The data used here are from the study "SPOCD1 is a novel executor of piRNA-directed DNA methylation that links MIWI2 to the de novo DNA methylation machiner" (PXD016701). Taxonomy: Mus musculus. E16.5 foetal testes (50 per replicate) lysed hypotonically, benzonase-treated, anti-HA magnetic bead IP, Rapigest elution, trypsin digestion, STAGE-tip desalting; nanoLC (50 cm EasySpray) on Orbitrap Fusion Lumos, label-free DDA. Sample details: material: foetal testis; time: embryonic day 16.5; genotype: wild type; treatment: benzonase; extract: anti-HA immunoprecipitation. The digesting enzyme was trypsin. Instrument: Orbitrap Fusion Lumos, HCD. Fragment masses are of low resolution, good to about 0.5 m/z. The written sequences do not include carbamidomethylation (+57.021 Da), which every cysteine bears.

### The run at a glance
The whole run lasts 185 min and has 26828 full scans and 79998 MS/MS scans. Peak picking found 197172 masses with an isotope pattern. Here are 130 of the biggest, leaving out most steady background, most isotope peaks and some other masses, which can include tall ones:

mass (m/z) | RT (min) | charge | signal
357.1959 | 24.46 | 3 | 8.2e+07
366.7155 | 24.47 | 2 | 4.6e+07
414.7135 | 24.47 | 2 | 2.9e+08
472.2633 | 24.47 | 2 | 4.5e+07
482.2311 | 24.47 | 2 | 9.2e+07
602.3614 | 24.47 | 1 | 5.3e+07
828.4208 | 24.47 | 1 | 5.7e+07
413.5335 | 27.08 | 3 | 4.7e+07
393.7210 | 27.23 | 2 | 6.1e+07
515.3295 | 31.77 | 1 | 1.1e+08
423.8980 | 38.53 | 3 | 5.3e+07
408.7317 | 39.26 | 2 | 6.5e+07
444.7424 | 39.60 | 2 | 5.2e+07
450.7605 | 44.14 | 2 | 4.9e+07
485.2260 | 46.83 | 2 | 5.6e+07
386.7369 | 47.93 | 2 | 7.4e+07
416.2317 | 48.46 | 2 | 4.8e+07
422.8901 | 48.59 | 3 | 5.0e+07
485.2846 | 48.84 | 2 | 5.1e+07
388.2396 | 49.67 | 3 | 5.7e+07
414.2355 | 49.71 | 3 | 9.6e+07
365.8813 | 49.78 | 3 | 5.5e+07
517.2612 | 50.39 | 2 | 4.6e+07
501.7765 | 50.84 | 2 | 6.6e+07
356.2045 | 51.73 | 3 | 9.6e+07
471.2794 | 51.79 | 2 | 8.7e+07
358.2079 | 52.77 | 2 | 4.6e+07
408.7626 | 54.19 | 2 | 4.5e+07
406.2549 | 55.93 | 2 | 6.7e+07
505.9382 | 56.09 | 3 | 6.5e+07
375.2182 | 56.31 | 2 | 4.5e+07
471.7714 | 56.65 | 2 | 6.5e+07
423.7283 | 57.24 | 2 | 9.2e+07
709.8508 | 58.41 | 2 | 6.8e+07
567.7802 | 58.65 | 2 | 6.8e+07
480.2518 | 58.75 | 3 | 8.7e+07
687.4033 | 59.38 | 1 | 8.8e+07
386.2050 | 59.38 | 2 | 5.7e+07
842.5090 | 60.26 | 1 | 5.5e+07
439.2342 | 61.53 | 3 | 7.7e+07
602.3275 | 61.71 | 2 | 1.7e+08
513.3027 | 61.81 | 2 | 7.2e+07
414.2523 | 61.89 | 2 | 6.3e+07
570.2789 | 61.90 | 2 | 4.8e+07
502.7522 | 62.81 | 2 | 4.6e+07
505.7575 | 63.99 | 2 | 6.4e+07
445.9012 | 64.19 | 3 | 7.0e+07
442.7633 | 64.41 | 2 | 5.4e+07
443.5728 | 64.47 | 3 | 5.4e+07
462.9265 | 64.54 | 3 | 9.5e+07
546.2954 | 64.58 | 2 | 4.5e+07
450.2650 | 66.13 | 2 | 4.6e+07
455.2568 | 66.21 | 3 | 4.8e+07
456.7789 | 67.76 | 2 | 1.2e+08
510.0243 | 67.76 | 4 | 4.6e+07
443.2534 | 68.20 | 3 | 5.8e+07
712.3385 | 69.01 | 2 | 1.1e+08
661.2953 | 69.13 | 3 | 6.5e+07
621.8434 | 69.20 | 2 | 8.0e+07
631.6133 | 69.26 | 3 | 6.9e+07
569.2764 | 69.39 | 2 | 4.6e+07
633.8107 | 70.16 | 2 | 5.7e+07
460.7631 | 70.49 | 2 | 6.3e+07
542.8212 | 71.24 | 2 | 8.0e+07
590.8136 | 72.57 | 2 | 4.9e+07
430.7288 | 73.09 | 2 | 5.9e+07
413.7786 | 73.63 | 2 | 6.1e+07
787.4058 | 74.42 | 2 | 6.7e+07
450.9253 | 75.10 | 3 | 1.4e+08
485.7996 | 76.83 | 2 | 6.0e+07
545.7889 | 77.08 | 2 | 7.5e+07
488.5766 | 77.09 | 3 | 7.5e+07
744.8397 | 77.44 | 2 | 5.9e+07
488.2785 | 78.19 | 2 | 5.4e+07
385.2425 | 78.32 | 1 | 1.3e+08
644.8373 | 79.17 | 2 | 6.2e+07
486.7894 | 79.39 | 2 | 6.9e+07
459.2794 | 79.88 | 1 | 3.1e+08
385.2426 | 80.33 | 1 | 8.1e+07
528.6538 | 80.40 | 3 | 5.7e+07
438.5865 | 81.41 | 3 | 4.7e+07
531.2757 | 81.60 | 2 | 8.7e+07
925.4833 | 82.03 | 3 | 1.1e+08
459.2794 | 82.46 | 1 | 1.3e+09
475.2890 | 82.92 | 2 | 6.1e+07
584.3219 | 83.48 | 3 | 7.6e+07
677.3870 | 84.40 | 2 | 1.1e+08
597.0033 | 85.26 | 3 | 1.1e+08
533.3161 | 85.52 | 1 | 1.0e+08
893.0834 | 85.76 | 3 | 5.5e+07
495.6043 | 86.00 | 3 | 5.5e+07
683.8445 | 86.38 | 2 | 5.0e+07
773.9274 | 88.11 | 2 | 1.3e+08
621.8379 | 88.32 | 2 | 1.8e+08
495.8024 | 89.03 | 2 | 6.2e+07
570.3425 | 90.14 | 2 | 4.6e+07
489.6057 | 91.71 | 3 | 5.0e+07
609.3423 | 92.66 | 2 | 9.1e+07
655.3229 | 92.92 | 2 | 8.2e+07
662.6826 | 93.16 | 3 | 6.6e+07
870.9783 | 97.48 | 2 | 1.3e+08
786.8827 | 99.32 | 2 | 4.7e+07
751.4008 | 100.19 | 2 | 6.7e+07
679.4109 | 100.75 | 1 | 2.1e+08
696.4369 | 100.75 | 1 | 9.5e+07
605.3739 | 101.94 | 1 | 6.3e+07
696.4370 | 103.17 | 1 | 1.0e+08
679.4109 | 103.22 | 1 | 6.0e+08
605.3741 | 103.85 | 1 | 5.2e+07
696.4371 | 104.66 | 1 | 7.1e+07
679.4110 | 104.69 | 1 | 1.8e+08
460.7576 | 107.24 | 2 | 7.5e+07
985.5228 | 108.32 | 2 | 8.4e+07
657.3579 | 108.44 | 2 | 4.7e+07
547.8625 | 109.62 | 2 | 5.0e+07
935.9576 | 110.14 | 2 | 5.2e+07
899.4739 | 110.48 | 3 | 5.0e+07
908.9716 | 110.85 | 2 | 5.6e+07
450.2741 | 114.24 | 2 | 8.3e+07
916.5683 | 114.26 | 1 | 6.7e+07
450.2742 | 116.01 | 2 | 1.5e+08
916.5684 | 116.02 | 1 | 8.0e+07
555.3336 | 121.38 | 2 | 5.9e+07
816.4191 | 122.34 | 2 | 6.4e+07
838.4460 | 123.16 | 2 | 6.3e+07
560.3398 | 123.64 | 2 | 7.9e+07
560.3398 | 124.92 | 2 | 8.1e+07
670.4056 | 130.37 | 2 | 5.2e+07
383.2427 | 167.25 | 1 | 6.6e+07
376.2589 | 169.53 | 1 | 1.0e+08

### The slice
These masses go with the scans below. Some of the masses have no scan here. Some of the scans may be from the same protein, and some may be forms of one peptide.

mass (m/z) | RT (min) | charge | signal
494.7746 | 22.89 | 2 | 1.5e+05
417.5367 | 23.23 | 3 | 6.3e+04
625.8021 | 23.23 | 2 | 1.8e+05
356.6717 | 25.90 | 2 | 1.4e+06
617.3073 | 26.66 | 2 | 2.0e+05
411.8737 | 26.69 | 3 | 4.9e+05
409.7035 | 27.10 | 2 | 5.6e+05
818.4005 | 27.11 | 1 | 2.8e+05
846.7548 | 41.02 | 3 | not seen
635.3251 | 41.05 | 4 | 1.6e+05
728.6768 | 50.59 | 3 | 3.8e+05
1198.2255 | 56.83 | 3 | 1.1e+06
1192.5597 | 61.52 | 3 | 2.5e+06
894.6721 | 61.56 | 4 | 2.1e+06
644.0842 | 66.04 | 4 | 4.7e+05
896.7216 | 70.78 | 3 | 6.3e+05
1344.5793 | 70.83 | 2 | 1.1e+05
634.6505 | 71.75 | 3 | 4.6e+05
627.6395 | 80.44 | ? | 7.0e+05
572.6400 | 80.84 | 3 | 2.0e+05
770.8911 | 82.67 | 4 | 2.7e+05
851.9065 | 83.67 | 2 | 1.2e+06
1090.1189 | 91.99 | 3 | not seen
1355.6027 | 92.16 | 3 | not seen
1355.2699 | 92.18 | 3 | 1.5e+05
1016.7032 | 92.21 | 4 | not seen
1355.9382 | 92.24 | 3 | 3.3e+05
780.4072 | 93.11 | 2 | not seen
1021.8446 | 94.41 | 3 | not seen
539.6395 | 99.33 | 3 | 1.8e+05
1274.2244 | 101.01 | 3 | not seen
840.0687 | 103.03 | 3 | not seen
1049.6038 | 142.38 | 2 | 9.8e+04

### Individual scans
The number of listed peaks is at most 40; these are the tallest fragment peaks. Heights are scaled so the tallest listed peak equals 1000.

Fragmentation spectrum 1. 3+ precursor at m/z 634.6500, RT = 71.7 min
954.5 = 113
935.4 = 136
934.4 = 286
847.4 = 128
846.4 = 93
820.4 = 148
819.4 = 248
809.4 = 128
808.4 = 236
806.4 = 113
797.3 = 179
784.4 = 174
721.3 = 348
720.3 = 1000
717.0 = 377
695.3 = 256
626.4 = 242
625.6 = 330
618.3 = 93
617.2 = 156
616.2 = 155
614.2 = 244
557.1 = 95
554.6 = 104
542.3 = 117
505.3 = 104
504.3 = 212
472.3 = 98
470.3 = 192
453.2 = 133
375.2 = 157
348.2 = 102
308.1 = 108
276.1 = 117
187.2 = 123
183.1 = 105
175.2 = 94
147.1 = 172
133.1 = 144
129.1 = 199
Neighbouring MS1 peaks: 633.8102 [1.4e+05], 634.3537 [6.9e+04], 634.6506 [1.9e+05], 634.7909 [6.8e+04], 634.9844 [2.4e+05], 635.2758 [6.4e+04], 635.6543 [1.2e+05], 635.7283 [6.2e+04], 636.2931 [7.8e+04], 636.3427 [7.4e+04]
Best match: AKAAQPGALCDVSEELSR (very high)
From: Alpha-taxilin (Txlna, Q6PAM1)
Marked peaks: 175.2: y1, 183.1: b2-17, 348.2: b8^2, 375.2: y3, 453.2: b5-17, 470.3: b5, 504.3: y4, 542.3: b11^2, 616.2: y5-17, 695.3: b8, 717.0: y13^2, 720.3: y6, 721.3: y6 iso1, 808.4: b9, 809.4: b9 iso1, 819.4: y7, 820.4: y7 iso1, 934.4: y8, 935.4: y8 iso1

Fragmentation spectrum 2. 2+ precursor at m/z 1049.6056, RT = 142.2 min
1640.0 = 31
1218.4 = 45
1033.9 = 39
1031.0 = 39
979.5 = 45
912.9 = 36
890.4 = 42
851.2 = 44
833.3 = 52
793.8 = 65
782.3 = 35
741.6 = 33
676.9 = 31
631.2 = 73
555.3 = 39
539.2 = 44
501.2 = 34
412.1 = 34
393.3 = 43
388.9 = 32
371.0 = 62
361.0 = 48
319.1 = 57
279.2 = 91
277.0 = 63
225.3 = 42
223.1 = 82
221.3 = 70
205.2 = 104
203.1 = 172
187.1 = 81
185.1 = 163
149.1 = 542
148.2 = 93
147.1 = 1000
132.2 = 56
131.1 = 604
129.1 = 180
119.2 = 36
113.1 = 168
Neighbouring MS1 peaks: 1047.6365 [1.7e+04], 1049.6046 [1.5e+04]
Best match: unassigned

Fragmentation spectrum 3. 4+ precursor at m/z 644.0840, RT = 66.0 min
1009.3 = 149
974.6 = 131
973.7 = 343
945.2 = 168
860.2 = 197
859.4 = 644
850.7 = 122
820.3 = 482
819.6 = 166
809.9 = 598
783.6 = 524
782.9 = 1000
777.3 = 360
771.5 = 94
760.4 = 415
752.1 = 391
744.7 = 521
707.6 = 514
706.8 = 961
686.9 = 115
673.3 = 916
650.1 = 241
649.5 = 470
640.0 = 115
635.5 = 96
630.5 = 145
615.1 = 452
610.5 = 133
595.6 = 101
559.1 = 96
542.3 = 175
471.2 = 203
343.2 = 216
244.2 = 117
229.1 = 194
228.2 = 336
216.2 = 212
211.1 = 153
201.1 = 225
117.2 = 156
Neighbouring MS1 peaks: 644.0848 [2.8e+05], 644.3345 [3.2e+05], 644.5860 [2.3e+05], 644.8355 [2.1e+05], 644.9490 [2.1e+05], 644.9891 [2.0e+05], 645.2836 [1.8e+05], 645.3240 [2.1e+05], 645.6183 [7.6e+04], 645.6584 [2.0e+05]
Best match: VQDLTAGGITDIGSERRPEATTASK (very high)
From: Alpha-taxilin (Txlna, Q6PAM1)
Marked peaks: 211.1: b2-17, 216.2: y2-18, 228.2: b2, 343.2: b3, 559.1: y10^2, 610.5: b6-18, 630.5: y18^3, 640.0: precursor-18^4, 649.5: y19^3, 673.3: y20^3, 706.8: y21^3, 707.6: y7, 744.7: y22^3, 752.1: y14^2, 782.9: y23^3, 809.9: y15^2 or b24^3, 945.2: y18^2, 973.7: y19^2, 1009.3: y20^2

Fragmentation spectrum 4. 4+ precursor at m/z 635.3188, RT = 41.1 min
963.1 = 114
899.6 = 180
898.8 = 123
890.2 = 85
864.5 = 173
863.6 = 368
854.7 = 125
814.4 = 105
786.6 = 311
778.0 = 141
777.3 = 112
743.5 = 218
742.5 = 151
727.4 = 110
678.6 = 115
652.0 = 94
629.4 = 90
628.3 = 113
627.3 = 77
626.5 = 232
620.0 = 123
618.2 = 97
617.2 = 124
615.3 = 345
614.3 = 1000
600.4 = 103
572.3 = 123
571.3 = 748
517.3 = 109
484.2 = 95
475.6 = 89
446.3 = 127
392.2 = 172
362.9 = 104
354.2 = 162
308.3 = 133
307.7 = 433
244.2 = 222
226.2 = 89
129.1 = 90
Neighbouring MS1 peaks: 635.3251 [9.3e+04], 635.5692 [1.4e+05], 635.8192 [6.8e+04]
Best match: RPEATTASKEQGVESPGAQPASSPR (high)
From: Alpha-taxilin (Txlna, Q6PAM1)
Marked peaks: 129.1: a1, 226.2: a2, 307.7: y6^2, 446.3: y4, 517.3: y5, 600.4: b11^2, 614.3: y6, 615.3: y6 iso1, 620.0: b12-18^2, 678.6: b13^2, 727.4: b7, 742.5: y7, 786.6: b15^2, 814.4: b8, 898.8: b18^2, 963.1: b19^2

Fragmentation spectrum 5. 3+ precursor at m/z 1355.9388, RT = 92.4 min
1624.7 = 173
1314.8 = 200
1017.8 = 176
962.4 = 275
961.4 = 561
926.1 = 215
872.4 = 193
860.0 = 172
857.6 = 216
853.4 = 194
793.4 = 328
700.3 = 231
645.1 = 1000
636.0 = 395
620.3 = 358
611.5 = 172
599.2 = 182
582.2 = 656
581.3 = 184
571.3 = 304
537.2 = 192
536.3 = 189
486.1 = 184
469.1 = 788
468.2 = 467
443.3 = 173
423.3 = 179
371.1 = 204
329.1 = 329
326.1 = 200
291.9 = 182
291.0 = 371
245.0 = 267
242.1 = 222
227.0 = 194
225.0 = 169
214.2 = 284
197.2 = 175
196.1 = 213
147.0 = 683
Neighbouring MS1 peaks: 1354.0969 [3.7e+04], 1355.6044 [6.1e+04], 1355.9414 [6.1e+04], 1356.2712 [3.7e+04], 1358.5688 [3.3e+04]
Best match: QLEDILSTYCVDNNQGGPAEEGAQGEPTEPEDTEKSR with an M+2 precursor (low)
From: Alpha-taxilin (Txlna, Q6PAM1), if the peptide is right
Marked peaks: 214.2: a2, 225.0: b2-17, 242.1: b2, 245.0: y2-17, 371.1: b3, 468.2: b4-18, 469.1: b4-17, 486.1: b4, 571.3: a5, 581.3: b5-18, 582.2: b5-17, 599.2: b5, 620.3: y5, 645.1: y11^2, 872.4: a8, 926.1: b16^2, 961.4: y8, 962.4: y8 iso1

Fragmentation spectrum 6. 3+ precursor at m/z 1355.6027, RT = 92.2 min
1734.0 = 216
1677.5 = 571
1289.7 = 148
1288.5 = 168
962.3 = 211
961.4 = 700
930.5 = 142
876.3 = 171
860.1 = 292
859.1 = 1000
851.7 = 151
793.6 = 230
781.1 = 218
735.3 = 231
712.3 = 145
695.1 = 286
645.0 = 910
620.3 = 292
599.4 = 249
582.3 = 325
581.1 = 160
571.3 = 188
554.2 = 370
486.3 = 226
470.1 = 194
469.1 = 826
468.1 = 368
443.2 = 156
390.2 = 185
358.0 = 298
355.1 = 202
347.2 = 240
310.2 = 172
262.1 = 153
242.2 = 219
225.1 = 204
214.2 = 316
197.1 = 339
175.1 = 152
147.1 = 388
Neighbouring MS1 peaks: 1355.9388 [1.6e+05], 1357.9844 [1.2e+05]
Best match: QLEDILSTYCVDNNQGGPAEEGAQGEPTEPEDTEKSR with an M+1 precursor (moderate)
From: Alpha-taxilin (Txlna, Q6PAM1), if the peptide is right
Marked peaks: 175.1: y1, 214.2: a2, 225.1: b2-17, 242.2: b2, 262.1: y2, 390.2: y3, 468.1: b4-18, 469.1: b4-17, 470.1: b4-17 iso1, 486.3: b4, 571.3: a5, 582.3: b5-17, 599.4: b5, 620.3: y5, 645.0: y11^2, 712.3: b6, 735.3: y6, 930.5: y17^2, 961.4: y8, 962.3: y8 iso1, 1288.5: y11, 1289.7: y11 iso1

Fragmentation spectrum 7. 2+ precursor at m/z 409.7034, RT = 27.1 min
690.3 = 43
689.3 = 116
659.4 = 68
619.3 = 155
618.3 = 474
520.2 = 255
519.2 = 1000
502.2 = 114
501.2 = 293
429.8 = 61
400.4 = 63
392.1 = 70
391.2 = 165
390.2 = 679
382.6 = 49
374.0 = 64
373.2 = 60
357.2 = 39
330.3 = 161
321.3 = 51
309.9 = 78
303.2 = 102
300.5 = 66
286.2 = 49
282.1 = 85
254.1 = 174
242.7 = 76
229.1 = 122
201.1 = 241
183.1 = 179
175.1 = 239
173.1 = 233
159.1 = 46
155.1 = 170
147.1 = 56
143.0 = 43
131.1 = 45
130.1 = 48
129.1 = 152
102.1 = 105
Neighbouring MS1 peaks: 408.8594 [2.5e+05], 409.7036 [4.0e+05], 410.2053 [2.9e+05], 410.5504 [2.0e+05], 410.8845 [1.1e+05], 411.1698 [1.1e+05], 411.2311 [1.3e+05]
Best match: EAVESQR (very high)
From: Alpha-taxilin (Txlna, Q6PAM1)
Marked peaks: 102.1: a1, 173.1: a2, 175.1: y1, 183.1: b2-18, 201.1: b2, 282.1: b3-18, 286.2: y2-17, 303.2: y2, 373.2: y3-17, 390.2: y3, 391.2: y3 iso1, 501.2: y4-18, 519.2: y4, 520.2: y4 iso1, 618.3: y5, 619.3: y5 iso1, 689.3: y6, 690.3: y6 iso1

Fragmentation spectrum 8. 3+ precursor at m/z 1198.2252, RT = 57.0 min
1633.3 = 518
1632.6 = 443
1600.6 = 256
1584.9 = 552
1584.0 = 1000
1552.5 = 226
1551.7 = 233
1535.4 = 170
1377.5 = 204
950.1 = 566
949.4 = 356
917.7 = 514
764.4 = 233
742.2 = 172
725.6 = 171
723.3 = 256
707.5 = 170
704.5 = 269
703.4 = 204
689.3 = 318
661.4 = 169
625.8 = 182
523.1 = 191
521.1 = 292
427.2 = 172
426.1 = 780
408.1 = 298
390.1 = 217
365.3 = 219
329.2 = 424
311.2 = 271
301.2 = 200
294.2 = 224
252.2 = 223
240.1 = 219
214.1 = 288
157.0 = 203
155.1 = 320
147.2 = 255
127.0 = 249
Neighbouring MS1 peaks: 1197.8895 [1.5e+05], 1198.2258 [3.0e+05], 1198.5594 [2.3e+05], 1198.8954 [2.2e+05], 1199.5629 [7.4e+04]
Best match: SSGPPPPSGSSGSEAAAGAAAPASQHPATGTGAVQTEAM[Oxidation]K with an M+1 precursor (high)
From: Caprin-1 (Caprin1, Q60865)
Marked peaks: 147.2: y1, 157.0: b2-18, 214.1: b3-18, 294.2: y2, 301.2: a4, 311.2: b4-18, 329.2: b4, 365.3: y3, 408.1: b5-18, 426.1: b5, 427.2: b5 iso1, 523.1: b6, 689.3: b8-18 or y14^2, 704.5: y22^3, 707.5: b8, 723.3: y6, 764.4: b9, 949.4: y19^2, 1377.5: y14, 1535.4: y34^2, 1584.0: y35^2, 1632.6: y36^2

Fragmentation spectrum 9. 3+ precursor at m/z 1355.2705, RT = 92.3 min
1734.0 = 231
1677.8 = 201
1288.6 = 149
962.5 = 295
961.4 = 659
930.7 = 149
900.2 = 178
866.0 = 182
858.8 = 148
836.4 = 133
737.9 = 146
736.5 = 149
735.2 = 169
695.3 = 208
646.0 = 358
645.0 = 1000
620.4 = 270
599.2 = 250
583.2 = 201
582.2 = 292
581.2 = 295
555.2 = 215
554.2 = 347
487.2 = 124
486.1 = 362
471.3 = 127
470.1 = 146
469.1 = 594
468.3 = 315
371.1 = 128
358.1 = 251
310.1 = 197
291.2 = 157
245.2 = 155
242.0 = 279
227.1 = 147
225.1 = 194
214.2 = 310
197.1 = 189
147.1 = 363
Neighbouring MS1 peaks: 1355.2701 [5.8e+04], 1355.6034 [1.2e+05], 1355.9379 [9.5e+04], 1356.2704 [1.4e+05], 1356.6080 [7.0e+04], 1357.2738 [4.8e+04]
Best match: QLEDILSTYCVDNNQGGPAEEGAQGEPTEPEDTEKSR (high)
From: Alpha-taxilin (Txlna, Q6PAM1)
Marked peaks: 214.2: a2, 225.1: b2-17, 242.0: b2, 371.1: b3, 468.3: b4-18, 469.1: b4-17, 470.1: b4-17 iso1, 486.1: b4, 487.2: b4 iso1, 581.2: b5-18, 599.2: b5, 620.4: y5, 645.0: y11^2, 695.3: b6-17, 735.2: y6, 737.9: y13^2, 866.0: y16^2, 900.2: b8, 930.7: y17^2, 961.4: y8, 962.5: y8 iso1, 1288.6: y11

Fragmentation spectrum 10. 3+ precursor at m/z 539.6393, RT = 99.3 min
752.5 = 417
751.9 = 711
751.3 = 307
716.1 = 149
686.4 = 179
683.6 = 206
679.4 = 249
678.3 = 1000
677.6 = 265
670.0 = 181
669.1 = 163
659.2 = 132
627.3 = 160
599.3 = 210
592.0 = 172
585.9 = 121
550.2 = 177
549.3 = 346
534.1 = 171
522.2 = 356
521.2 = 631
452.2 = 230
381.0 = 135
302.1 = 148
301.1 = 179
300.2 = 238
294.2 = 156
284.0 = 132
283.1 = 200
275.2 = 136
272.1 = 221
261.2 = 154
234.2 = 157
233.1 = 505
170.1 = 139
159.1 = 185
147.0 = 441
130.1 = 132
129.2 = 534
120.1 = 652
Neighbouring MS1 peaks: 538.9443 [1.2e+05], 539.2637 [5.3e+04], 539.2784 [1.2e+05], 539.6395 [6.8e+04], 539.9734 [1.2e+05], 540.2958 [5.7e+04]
Best match: WIFKQDLSPELLK (very high)
From: Rab3 GTPase-activating protein non-catalytic subunit (Rab3gap2, Q8BMG7)
Marked peaks: 120.1: imm F, 129.2: y1-18, 147.0: y1, 159.1: imm W, 272.1: a2, 300.2: b2, 549.3: b9-18^2, 585.9: y10^2, 599.3: y5, 659.2: y11^2, 686.4: y6, 716.1: y12^2

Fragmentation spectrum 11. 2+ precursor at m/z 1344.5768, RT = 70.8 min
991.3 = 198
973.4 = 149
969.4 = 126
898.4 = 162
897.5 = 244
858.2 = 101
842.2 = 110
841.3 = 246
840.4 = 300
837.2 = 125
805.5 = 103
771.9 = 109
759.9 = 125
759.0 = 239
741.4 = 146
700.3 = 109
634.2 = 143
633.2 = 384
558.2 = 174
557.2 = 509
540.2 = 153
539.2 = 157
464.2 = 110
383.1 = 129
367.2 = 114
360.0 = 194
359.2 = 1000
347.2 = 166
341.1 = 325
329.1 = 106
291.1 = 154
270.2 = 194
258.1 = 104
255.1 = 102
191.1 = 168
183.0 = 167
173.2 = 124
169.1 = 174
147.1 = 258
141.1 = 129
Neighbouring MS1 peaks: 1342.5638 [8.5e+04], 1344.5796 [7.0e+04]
Best match: ATDAPCCSGAPSTGTAGQTGPGEPTPATA (high)
From: Alpha-taxilin (Txlna, Q6PAM1)
Marked peaks: 173.2: b2, 191.1: y2, 270.2: b3-18, 341.1: b4-18, 359.2: y4 or b4, 557.2: y6, 558.2: y6 iso1, 840.4: y9, 897.5: y10, 898.4: y10 iso1, 973.4: b10-18, 991.3: b10

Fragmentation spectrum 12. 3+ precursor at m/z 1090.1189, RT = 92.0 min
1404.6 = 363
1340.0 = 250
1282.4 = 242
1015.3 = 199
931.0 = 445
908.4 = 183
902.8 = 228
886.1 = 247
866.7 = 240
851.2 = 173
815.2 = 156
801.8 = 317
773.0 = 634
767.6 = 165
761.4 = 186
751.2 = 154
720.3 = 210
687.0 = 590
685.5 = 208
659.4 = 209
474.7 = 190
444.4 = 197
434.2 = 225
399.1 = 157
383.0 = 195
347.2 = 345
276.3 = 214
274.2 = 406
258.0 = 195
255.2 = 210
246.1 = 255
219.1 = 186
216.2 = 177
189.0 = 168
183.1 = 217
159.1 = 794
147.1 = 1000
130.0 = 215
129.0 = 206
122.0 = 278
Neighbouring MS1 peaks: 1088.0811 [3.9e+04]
Best match: TSSWEDDSWGAWEETEPREPEEEGNTSK (high)
From: Rab3 GTPase-activating protein non-catalytic subunit (Rab3gap2, Q8BMG7)
Marked peaks: 129.0: y1-18, 130.0: y1-17, 147.1: y1, 159.1: imm W, 189.0: b2, 258.0: b3-18, 276.3: b3, 383.0: y7^2, 434.2: a4, 687.0: y12^2, 801.8: y14^2, 866.7: y15^2, 908.4: b8, 931.0: y16^2, 1282.4: y22^2, 1340.0: y23^2

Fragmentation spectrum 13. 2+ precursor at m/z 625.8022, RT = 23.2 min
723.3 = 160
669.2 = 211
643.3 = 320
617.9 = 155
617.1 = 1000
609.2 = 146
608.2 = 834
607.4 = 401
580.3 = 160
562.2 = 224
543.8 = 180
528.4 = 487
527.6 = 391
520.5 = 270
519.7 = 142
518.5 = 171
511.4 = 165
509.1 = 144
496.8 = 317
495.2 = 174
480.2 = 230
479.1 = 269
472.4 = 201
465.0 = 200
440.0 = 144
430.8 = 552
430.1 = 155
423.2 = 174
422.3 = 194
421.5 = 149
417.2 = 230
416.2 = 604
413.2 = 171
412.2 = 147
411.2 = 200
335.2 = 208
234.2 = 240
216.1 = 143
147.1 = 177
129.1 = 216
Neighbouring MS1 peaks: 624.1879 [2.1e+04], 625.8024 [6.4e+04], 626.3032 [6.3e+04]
Best match: RKQDDEGSTSK (very high)
From: X-ray repair cross-complementing protein 6 (Xrcc6, P23475)
Marked peaks: 129.1: a1 or y1-18, 147.1: y1, 216.1: y2-18, 234.2: y2, 335.2: y3, 413.2: b3, 422.3: y4, 479.1: y5, 511.4: b4-17, 528.4: b4, 608.2: y6, 609.2: y6 iso1, 617.1: precursor-18^2, 643.3: b5, 723.3: y7

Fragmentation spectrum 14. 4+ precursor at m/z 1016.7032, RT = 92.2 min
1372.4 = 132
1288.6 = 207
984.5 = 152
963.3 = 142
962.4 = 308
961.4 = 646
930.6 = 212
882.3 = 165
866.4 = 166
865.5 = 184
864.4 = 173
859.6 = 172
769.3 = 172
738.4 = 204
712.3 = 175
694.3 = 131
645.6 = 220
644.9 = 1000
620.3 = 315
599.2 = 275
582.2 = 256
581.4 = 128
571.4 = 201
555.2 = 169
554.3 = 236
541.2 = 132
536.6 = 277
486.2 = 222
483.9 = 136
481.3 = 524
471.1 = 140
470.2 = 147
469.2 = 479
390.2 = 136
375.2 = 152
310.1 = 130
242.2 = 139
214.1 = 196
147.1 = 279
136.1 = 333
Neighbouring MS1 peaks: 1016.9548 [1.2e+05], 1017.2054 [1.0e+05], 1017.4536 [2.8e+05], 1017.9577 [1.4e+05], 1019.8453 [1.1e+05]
Same neutral mass as scan 9, at another charge and at about the same time. Shared peaks include scan 9's b2, b4, b5, y5, y8, y11, y11^2 and y17^2.
Best match: QLEDILSTYCVDNNQGGPAEEGAQGEPTEPEDTEKSR (high)
From: Alpha-taxilin (Txlna, Q6PAM1)
Marked peaks: 136.1: imm Y, 214.1: a2, 242.2: b2, 390.2: y3, 469.2: b4-17, 470.2: b4-17 iso1, 481.3: y8^2, 486.2: b4, 582.2: b5-17, 599.2: b5, 620.3: y5, 644.9: y11^2, 694.3: b6-18, 712.3: b6, 864.4: y7, 930.6: y17^2, 961.4: y8, 962.4: y8 iso1, 1288.6: y11

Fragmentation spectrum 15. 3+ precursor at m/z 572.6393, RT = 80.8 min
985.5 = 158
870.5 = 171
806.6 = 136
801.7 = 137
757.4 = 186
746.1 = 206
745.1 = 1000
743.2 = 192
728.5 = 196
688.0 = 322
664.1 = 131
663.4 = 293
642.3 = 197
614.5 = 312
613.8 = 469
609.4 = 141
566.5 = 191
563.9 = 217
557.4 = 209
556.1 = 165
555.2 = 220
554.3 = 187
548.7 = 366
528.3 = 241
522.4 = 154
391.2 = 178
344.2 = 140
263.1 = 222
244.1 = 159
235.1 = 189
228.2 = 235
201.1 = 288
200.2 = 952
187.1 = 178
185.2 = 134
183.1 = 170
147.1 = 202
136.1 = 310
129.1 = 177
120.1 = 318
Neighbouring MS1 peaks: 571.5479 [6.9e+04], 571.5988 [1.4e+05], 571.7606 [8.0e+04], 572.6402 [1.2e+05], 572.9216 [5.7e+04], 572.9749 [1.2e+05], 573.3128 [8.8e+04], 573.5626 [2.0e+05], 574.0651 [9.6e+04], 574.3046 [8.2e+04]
Best match: NIYVLQDLDNPGAKR (very high)
From: X-ray repair cross-complementing protein 6 (Xrcc6, P23475)
Marked peaks: 136.1: imm Y, 200.2: a2, 228.2: b2, 391.2: b3, 528.3: y5, 557.4: y10^2, 613.8: y11^2, 642.3: y6, 745.1: y13^2, 757.4: y7, 801.7: y14^2, 870.5: y8, 985.5: y9

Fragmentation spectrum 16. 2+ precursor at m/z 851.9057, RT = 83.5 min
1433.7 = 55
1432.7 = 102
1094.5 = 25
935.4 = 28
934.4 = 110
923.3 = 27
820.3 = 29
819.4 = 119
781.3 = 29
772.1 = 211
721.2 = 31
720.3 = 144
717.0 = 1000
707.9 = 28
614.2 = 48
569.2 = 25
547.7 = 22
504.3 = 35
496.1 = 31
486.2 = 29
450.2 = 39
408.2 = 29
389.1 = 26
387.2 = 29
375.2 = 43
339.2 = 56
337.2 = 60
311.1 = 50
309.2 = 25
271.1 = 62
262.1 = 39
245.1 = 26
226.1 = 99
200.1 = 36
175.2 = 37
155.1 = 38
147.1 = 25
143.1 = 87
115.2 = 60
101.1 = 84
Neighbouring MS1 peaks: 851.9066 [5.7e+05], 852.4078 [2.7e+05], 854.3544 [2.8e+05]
Compared with scan 1, this peptide measures about 199.13 Da lighter. Shared peaks include that scan's y1, y3, y4, y6, y7, y8 and y13^2. Shifted by that mass: that scan's b5 to 271.1 (b3 here), b8 to 496.1 (b6 here).
Best match: AAQPGALCDVSEELSR (very high)
From: Alpha-taxilin (Txlna, Q6PAM1)
Marked peaks: 115.2: a2, 143.1: b2, 175.2: y1, 245.1: y2-17, 262.1: y2, 271.1: b3, 375.2: y3, 408.2: b5-17, 486.2: y4-18, 496.1: b6, 504.3: y4, 547.7: y9^2, 707.9: y13-18^2, 717.0: y13^2, 720.3: y6, 721.2: y6 iso1, 772.1: y14-18^2, 819.4: y7, 820.3: y7 iso1, 934.4: y8, 935.4: y8 iso1, 1094.5: y9, 1432.7: y13, 1433.7: y13 iso1

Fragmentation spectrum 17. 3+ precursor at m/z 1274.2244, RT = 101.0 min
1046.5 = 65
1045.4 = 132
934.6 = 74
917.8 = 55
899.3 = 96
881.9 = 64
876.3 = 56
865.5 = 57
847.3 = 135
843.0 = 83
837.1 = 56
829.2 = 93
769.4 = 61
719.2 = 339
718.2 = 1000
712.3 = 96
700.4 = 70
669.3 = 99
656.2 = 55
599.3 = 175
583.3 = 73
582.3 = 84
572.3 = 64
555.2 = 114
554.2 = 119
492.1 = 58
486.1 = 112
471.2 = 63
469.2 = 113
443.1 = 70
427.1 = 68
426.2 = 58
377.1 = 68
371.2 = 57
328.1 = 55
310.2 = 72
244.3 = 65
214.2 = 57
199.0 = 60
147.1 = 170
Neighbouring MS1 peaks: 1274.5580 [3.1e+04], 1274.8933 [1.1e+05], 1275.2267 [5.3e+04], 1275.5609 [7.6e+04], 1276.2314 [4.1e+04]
Relative to scan 14, the neutral mass is about 243.13 Da lighter. Recurring here: scan 14's b4, b5 and b6. Shifted by that mass: that scan's y3 to 147.1 (y1 here), y5 to 377.1 (y3 here), y8 to 718.2 (y6 here), y11 to 1045.4 (y9 here).
Best match: QLEDILSTYCVDNNQGGPAEEGAQGEPTEPEDTEK (high)
From: Alpha-taxilin (Txlna, Q6PAM1)
Marked peaks: 147.1: y1, 214.2: a2, 371.2: b3, 377.1: y3, 469.2: b4-17, 486.1: b4, 492.1: y4, 582.3: b5-17, 599.3: b5, 712.3: b6, 718.2: y6, 719.2: y6 iso1, 829.2: y7-18, 847.3: y7, 1045.4: y9

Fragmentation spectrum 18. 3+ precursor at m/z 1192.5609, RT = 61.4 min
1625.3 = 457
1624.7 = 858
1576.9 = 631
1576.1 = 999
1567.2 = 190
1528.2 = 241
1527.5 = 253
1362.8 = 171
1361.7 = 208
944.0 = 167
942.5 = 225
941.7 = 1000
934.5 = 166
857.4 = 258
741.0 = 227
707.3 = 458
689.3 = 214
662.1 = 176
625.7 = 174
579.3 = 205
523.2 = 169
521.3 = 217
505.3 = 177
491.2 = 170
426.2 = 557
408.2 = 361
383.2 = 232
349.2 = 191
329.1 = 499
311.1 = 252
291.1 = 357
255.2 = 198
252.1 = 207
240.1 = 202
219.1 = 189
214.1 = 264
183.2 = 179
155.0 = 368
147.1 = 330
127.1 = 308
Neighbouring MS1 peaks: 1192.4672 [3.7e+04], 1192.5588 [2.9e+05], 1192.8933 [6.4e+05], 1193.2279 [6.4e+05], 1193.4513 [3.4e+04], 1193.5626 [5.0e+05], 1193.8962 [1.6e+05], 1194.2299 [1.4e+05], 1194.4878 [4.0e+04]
Best match: SSGPPPPSGSSGSEAAAGAAAPASQHPATGTGAVQTEAMK (high)
From: Caprin-1 (Caprin1, Q60865)
Marked peaks: 147.1: y1, 214.1: b3-18, 311.1: b4-18, 329.1: b4, 349.2: y3, 408.2: b5-18, 426.2: b5, 505.3: b6-18, 523.2: b6, 579.3: y5, 689.3: b8-18 or y6-18, 707.3: y6 or b8, 857.4: y17^2, 934.5: y9, 941.7: y19^2, 1361.7: y14, 1362.8: y14 iso1, 1527.5: y34^2, 1567.2: y35-17^2 or y35-18^2, 1576.1: y35^2, 1624.7: y36^2

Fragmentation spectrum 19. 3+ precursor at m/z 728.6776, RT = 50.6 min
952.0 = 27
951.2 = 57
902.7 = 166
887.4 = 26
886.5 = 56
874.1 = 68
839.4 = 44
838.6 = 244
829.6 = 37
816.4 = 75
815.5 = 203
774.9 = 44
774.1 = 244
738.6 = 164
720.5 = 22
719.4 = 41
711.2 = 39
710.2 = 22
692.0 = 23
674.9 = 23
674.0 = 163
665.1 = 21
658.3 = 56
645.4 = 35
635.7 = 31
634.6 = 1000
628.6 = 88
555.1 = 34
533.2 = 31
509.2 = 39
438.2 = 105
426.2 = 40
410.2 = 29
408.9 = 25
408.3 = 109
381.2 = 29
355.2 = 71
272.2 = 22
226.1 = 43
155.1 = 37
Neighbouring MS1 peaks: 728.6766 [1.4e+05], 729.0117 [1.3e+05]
Best match: [Gln->pyro-Glu]-QTAPGAEAEGSTSQAPGKTEGAR (very high)
From: Alpha-taxilin (Txlna, Q6PAM1)
Marked peaks: 381.2: b4, 408.3: y8^2, 410.2: a5, 438.2: b5, 509.2: b6, 533.2: y5, 628.6: y20-18^3 or y20-17^3, 634.6: y20^3, 645.4: y13^2, 674.0: y14^2, 738.6: y15^2, 774.1: y16^2, 815.5: y8, 816.4: y8 iso1, 838.6: y17^2, 874.1: y18^2, 886.5: y9, 887.4: y9 iso1, 902.7: y19^2, 951.2: y20^2

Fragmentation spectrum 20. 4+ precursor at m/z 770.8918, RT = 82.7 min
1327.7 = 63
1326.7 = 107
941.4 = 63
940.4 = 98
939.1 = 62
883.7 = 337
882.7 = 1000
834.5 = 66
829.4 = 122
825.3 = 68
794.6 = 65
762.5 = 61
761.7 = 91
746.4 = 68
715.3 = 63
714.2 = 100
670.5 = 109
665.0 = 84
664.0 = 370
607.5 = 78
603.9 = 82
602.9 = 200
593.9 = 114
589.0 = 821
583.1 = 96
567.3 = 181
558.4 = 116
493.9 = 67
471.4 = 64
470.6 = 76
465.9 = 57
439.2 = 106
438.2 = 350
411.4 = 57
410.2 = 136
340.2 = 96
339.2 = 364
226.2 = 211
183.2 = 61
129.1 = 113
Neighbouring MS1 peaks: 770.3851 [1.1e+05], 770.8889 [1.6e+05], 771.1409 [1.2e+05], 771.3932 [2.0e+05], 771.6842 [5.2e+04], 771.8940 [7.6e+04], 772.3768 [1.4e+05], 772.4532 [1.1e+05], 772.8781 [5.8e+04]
Best match: QKVTEECEEAIPQLVPIGETPDKENVK (high)
From: Ribosomal L1 domain-containing protein 1 (Rsl1d1, Q8BVY0)
Marked peaks: 129.1: y1-18 or b2^2, 339.2: b3-17, 438.2: b7^2, 465.9: y8^2, 558.4: a5 or b9-18^2, 567.3: b9^2, 589.0: y16^3, 593.9: b10-18^2, 602.9: b10^2, 664.0: y12^2, 829.4: y7, 882.7: y16^2, 939.1: y17^2, 1326.7: y12, 1327.7: y12 iso1

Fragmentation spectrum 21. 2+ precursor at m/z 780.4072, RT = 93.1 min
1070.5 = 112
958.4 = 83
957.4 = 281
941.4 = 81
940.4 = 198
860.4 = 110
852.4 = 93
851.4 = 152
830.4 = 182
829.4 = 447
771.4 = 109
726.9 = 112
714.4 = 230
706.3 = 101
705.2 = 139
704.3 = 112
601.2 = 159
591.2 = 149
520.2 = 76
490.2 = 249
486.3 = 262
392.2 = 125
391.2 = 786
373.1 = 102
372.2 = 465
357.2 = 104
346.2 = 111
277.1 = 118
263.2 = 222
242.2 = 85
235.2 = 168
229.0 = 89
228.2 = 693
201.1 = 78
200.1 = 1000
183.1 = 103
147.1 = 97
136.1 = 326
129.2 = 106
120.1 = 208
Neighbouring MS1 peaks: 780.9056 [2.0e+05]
Against scan 15, this peptide measures about 156.10 Da lighter. The peaks in common include that scan's b2 and b3. Shifted by that mass: that scan's y5 to 372.2 (y4 here), y6 to 486.3 (y5 here), y7 to 601.2 (y6 here), y9 to 829.4 (y8 here).
Best match: NIYVLQDLDNPGAK (very high)
From: X-ray repair cross-complementing protein 6 (Xrcc6, P23475)
Marked peaks: 136.1: imm Y, 147.1: y1, 200.1: a2, 228.2: b2, 372.2: y4, 391.2: b3, 392.2: b3 iso1, 486.3: y5, 490.2: b4, 601.2: y6, 714.4: y7 or b6-17, 771.4: precursor-18^2, 829.4: y8, 830.4: y8 iso1, 940.4: y9-17, 941.4: y9-17 iso1, 957.4: y9, 958.4: y9 iso1, 1070.5: y10

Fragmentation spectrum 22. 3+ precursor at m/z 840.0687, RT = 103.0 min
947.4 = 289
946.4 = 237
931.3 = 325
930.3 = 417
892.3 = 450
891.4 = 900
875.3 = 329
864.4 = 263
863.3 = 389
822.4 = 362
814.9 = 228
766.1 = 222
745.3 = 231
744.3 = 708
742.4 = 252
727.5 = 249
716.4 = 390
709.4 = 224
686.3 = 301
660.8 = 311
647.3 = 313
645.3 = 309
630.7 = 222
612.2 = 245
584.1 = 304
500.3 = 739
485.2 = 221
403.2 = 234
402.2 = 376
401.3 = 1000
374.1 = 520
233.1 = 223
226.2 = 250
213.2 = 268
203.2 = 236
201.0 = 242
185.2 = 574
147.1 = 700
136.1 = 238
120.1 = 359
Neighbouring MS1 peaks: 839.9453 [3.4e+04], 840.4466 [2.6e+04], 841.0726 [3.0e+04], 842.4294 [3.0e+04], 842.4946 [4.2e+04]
Best match: SRGAICVFPQNEDNPFWVPER (high)
From: Putative gag-pol protein (gag-pol, Q1W5W7)
Marked peaks: 120.1: imm F, 201.0: y3^2, 226.2: b2-18, 401.3: y3, 402.2: y3 iso1, 485.2: b5, 500.3: y4, 645.3: b6, 686.3: y5, 744.3: b7, 745.3: b7 iso1, 766.1: y12^2, 814.9: y13^2, 891.4: b8, 892.3: b8 iso1, 930.3: y7

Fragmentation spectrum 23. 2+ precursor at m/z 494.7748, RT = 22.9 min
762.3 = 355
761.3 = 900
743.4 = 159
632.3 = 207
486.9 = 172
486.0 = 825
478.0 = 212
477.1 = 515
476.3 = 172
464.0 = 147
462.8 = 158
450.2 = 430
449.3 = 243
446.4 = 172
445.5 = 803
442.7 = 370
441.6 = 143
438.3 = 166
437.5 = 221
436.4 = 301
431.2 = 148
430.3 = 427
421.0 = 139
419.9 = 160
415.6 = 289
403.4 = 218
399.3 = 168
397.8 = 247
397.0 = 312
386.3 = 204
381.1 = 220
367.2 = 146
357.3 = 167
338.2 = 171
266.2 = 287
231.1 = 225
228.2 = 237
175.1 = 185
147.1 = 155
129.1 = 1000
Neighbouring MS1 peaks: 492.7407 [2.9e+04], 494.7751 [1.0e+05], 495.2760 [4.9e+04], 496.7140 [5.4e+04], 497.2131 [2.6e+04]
Best match: VKENDQKK (very high)
From: Large ribosomal subunit protein eL21 (Rpl21, O09167)
Marked peaks: 129.1: y1-18, 147.1: y1, 228.2: b2, 357.3: b3, 381.1: y6^2, 386.3: y3-17, 403.4: y3, 445.5: y7^2, 486.0: precursor-18^2, 632.3: y5, 743.4: y6-18, 761.3: y6, 762.3: y6 iso1

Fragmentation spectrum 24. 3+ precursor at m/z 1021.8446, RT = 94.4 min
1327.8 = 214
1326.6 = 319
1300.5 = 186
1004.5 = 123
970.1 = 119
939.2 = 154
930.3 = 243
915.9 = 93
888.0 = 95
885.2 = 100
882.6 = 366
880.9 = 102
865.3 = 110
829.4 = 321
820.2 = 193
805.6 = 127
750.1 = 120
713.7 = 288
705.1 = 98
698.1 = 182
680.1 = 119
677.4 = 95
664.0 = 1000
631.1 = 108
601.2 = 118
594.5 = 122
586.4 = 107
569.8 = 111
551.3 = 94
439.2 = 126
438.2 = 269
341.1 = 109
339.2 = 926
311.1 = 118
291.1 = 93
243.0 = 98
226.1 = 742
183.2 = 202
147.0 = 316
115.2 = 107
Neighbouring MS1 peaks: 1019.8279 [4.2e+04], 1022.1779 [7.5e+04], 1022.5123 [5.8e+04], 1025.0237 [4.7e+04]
Against scan 20, the neutral mass is about 17.03 Da lighter. The peaks in common include scan 20's y7, y12, y12^2, y16^2 and y17^2. Shifted by that mass, divided by the ion's charge: scan 20's b10^2 to 594.5.
Best match: [Gln->pyro-Glu]-QKVTEECEEAIPQLVPIGETPDKENVK (high)
From: Ribosomal L1 domain-containing protein 1 (Rsl1d1, Q8BVY0)
Marked peaks: 147.0: y1, 311.1: a3, 339.2: b3, 551.3: b5-18, 594.5: b10^2, 664.0: y12^2, 698.1: b6, 713.7: y13^2, 820.2: b14^2, 829.4: y7, 882.6: y16^2, 930.3: y8 or y17-18^2, 939.2: y17^2, 1300.5: b11, 1326.6: y12, 1327.8: y12 iso1

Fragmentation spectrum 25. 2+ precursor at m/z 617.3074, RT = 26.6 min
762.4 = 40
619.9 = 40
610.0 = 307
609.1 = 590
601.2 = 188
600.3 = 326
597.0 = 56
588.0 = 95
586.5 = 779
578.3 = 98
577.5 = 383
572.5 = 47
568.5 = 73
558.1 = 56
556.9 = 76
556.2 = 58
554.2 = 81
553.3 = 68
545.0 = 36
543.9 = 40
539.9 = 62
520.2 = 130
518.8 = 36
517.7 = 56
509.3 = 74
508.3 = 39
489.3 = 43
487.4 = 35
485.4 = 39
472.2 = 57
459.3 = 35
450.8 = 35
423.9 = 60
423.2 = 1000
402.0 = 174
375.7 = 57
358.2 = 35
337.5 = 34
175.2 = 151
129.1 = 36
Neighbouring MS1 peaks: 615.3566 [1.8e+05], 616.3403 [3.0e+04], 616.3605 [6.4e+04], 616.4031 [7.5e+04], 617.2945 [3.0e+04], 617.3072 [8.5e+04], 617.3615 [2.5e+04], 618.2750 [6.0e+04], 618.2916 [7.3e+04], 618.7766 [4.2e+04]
Best match: EAGPEGAHGRPR (high)
From: Alpha-taxilin (Txlna, Q6PAM1)
Marked peaks: 175.2: y1, 485.4: y4, 609.1: precursor-17^2

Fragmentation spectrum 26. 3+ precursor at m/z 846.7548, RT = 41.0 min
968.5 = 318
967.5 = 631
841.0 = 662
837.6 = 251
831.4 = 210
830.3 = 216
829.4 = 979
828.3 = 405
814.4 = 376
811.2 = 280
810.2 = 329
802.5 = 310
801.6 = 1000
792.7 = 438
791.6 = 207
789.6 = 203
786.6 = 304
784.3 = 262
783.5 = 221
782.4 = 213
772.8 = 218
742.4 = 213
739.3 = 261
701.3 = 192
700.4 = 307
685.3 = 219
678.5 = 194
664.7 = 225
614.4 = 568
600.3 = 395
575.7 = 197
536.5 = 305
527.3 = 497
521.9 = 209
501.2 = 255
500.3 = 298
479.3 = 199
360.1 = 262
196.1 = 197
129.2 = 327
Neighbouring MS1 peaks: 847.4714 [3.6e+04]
The same neutral mass as scan 4, at another charge and at about the same time. The peaks in common include scan 4's b8, b11^2, b13^2, b15^2, y6 and y7.
Best match: RPEATTASKEQGVESPGAQPASSPR (high)
From: Alpha-taxilin (Txlna, Q6PAM1)
Marked peaks: 129.2: a1, 500.3: y5-17, 536.5: b10^2, 575.7: y17^3, 600.3: b11^2, 614.4: y6, 678.5: b13^2, 742.4: y7, 786.6: b15^2, 814.4: b8, 841.0: precursor-18^3, 967.5: y10, 968.5: y10 iso1

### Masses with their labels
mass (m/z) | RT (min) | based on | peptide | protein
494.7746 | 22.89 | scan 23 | VKENDQKK | Rpl21
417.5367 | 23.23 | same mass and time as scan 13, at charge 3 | RKQDDEGSTSK | Xrcc6
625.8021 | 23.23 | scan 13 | RKQDDEGSTSK | Xrcc6
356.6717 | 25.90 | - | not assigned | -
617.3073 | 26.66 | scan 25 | EAGPEGAHGRPR | Txlna
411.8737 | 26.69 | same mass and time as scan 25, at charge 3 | EAGPEGAHGRPR | Txlna
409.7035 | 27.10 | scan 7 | EAVESQR | Txlna
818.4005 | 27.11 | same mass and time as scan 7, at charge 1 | EAVESQR | Txlna
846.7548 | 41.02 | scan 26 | RPEATTASKEQGVESPGAQPASSPR | Txlna
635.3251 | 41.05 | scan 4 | RPEATTASKEQGVESPGAQPASSPR | Txlna
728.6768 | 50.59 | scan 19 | [Gln->pyro-Glu]-QTAPGAEAEGSTSQAPGKTEGAR | Txlna
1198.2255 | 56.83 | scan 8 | SSGPPPPSGSSGSEAAAGAAAPASQHPATGTGAVQTEAM[Oxidation]K with an M+1 precursor | Caprin1
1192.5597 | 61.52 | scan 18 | SSGPPPPSGSSGSEAAAGAAAPASQHPATGTGAVQTEAMK | Caprin1
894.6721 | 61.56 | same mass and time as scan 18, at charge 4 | SSGPPPPSGSSGSEAAAGAAAPASQHPATGTGAVQTEAMK | Caprin1
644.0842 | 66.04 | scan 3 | VQDLTAGGITDIGSERRPEATTASK | Txlna
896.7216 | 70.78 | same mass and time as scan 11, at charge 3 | ATDAPCCSGAPSTGTAGQTGPGEPTPATA | Txlna
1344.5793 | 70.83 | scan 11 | ATDAPCCSGAPSTGTAGQTGPGEPTPATA | Txlna
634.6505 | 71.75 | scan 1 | AKAAQPGALCDVSEELSR | Txlna
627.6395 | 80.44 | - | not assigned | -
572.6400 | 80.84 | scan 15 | NIYVLQDLDNPGAKR | Xrcc6
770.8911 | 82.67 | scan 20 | QKVTEECEEAIPQLVPIGETPDKENVK | Rsl1d1
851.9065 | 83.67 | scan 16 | AAQPGALCDVSEELSR | Txlna
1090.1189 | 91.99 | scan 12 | TSSWEDDSWGAWEETEPREPEEEGNTSK | Rab3gap2
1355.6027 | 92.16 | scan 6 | QLEDILSTYCVDNNQGGPAEEGAQGEPTEPEDTEKSR with an M+1 precursor (uncertain) | Txlna, if the peptide is right
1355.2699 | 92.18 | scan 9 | QLEDILSTYCVDNNQGGPAEEGAQGEPTEPEDTEKSR | Txlna
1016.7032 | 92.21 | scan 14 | QLEDILSTYCVDNNQGGPAEEGAQGEPTEPEDTEKSR | Txlna
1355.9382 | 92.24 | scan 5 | QLEDILSTYCVDNNQGGPAEEGAQGEPTEPEDTEKSR with an M+2 precursor (uncertain) | Txlna, if the peptide is right
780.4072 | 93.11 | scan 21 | NIYVLQDLDNPGAK | Xrcc6
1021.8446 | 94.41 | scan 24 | [Gln->pyro-Glu]-QKVTEECEEAIPQLVPIGETPDKENVK | Rsl1d1
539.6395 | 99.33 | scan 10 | WIFKQDLSPELLK | Rab3gap2
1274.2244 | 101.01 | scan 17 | QLEDILSTYCVDNNQGGPAEEGAQGEPTEPEDTEK | Txlna
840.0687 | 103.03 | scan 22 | SRGAICVFPQNEDNPFWVPER | gag-pol
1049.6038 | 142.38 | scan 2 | not assigned | -

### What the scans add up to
- Scans 1, 3, 4, 7, 9, 11, 14, 16, 17, 19, 25 and 26: 10 peptides of Alpha-taxilin (Txlna, Q6PAM1). These scans cover residues 24-113, 365-371 and 485-554 of its 554 residues. Scans 5 and 6 may belong here too.
- Scans 10 and 12: 2 peptides of Rab3 GTPase-activating protein non-catalytic subunit (Rab3gap2, Q8BMG7). These scans cover residues 40-67 and 943-955 of its 1366 residues.
- Scans 13, 15 and 21: 3 peptides of X-ray repair cross-complementing protein 6 (Xrcc6, P23475). These scans cover residues 99-113 and 541-551 of its 608 residues.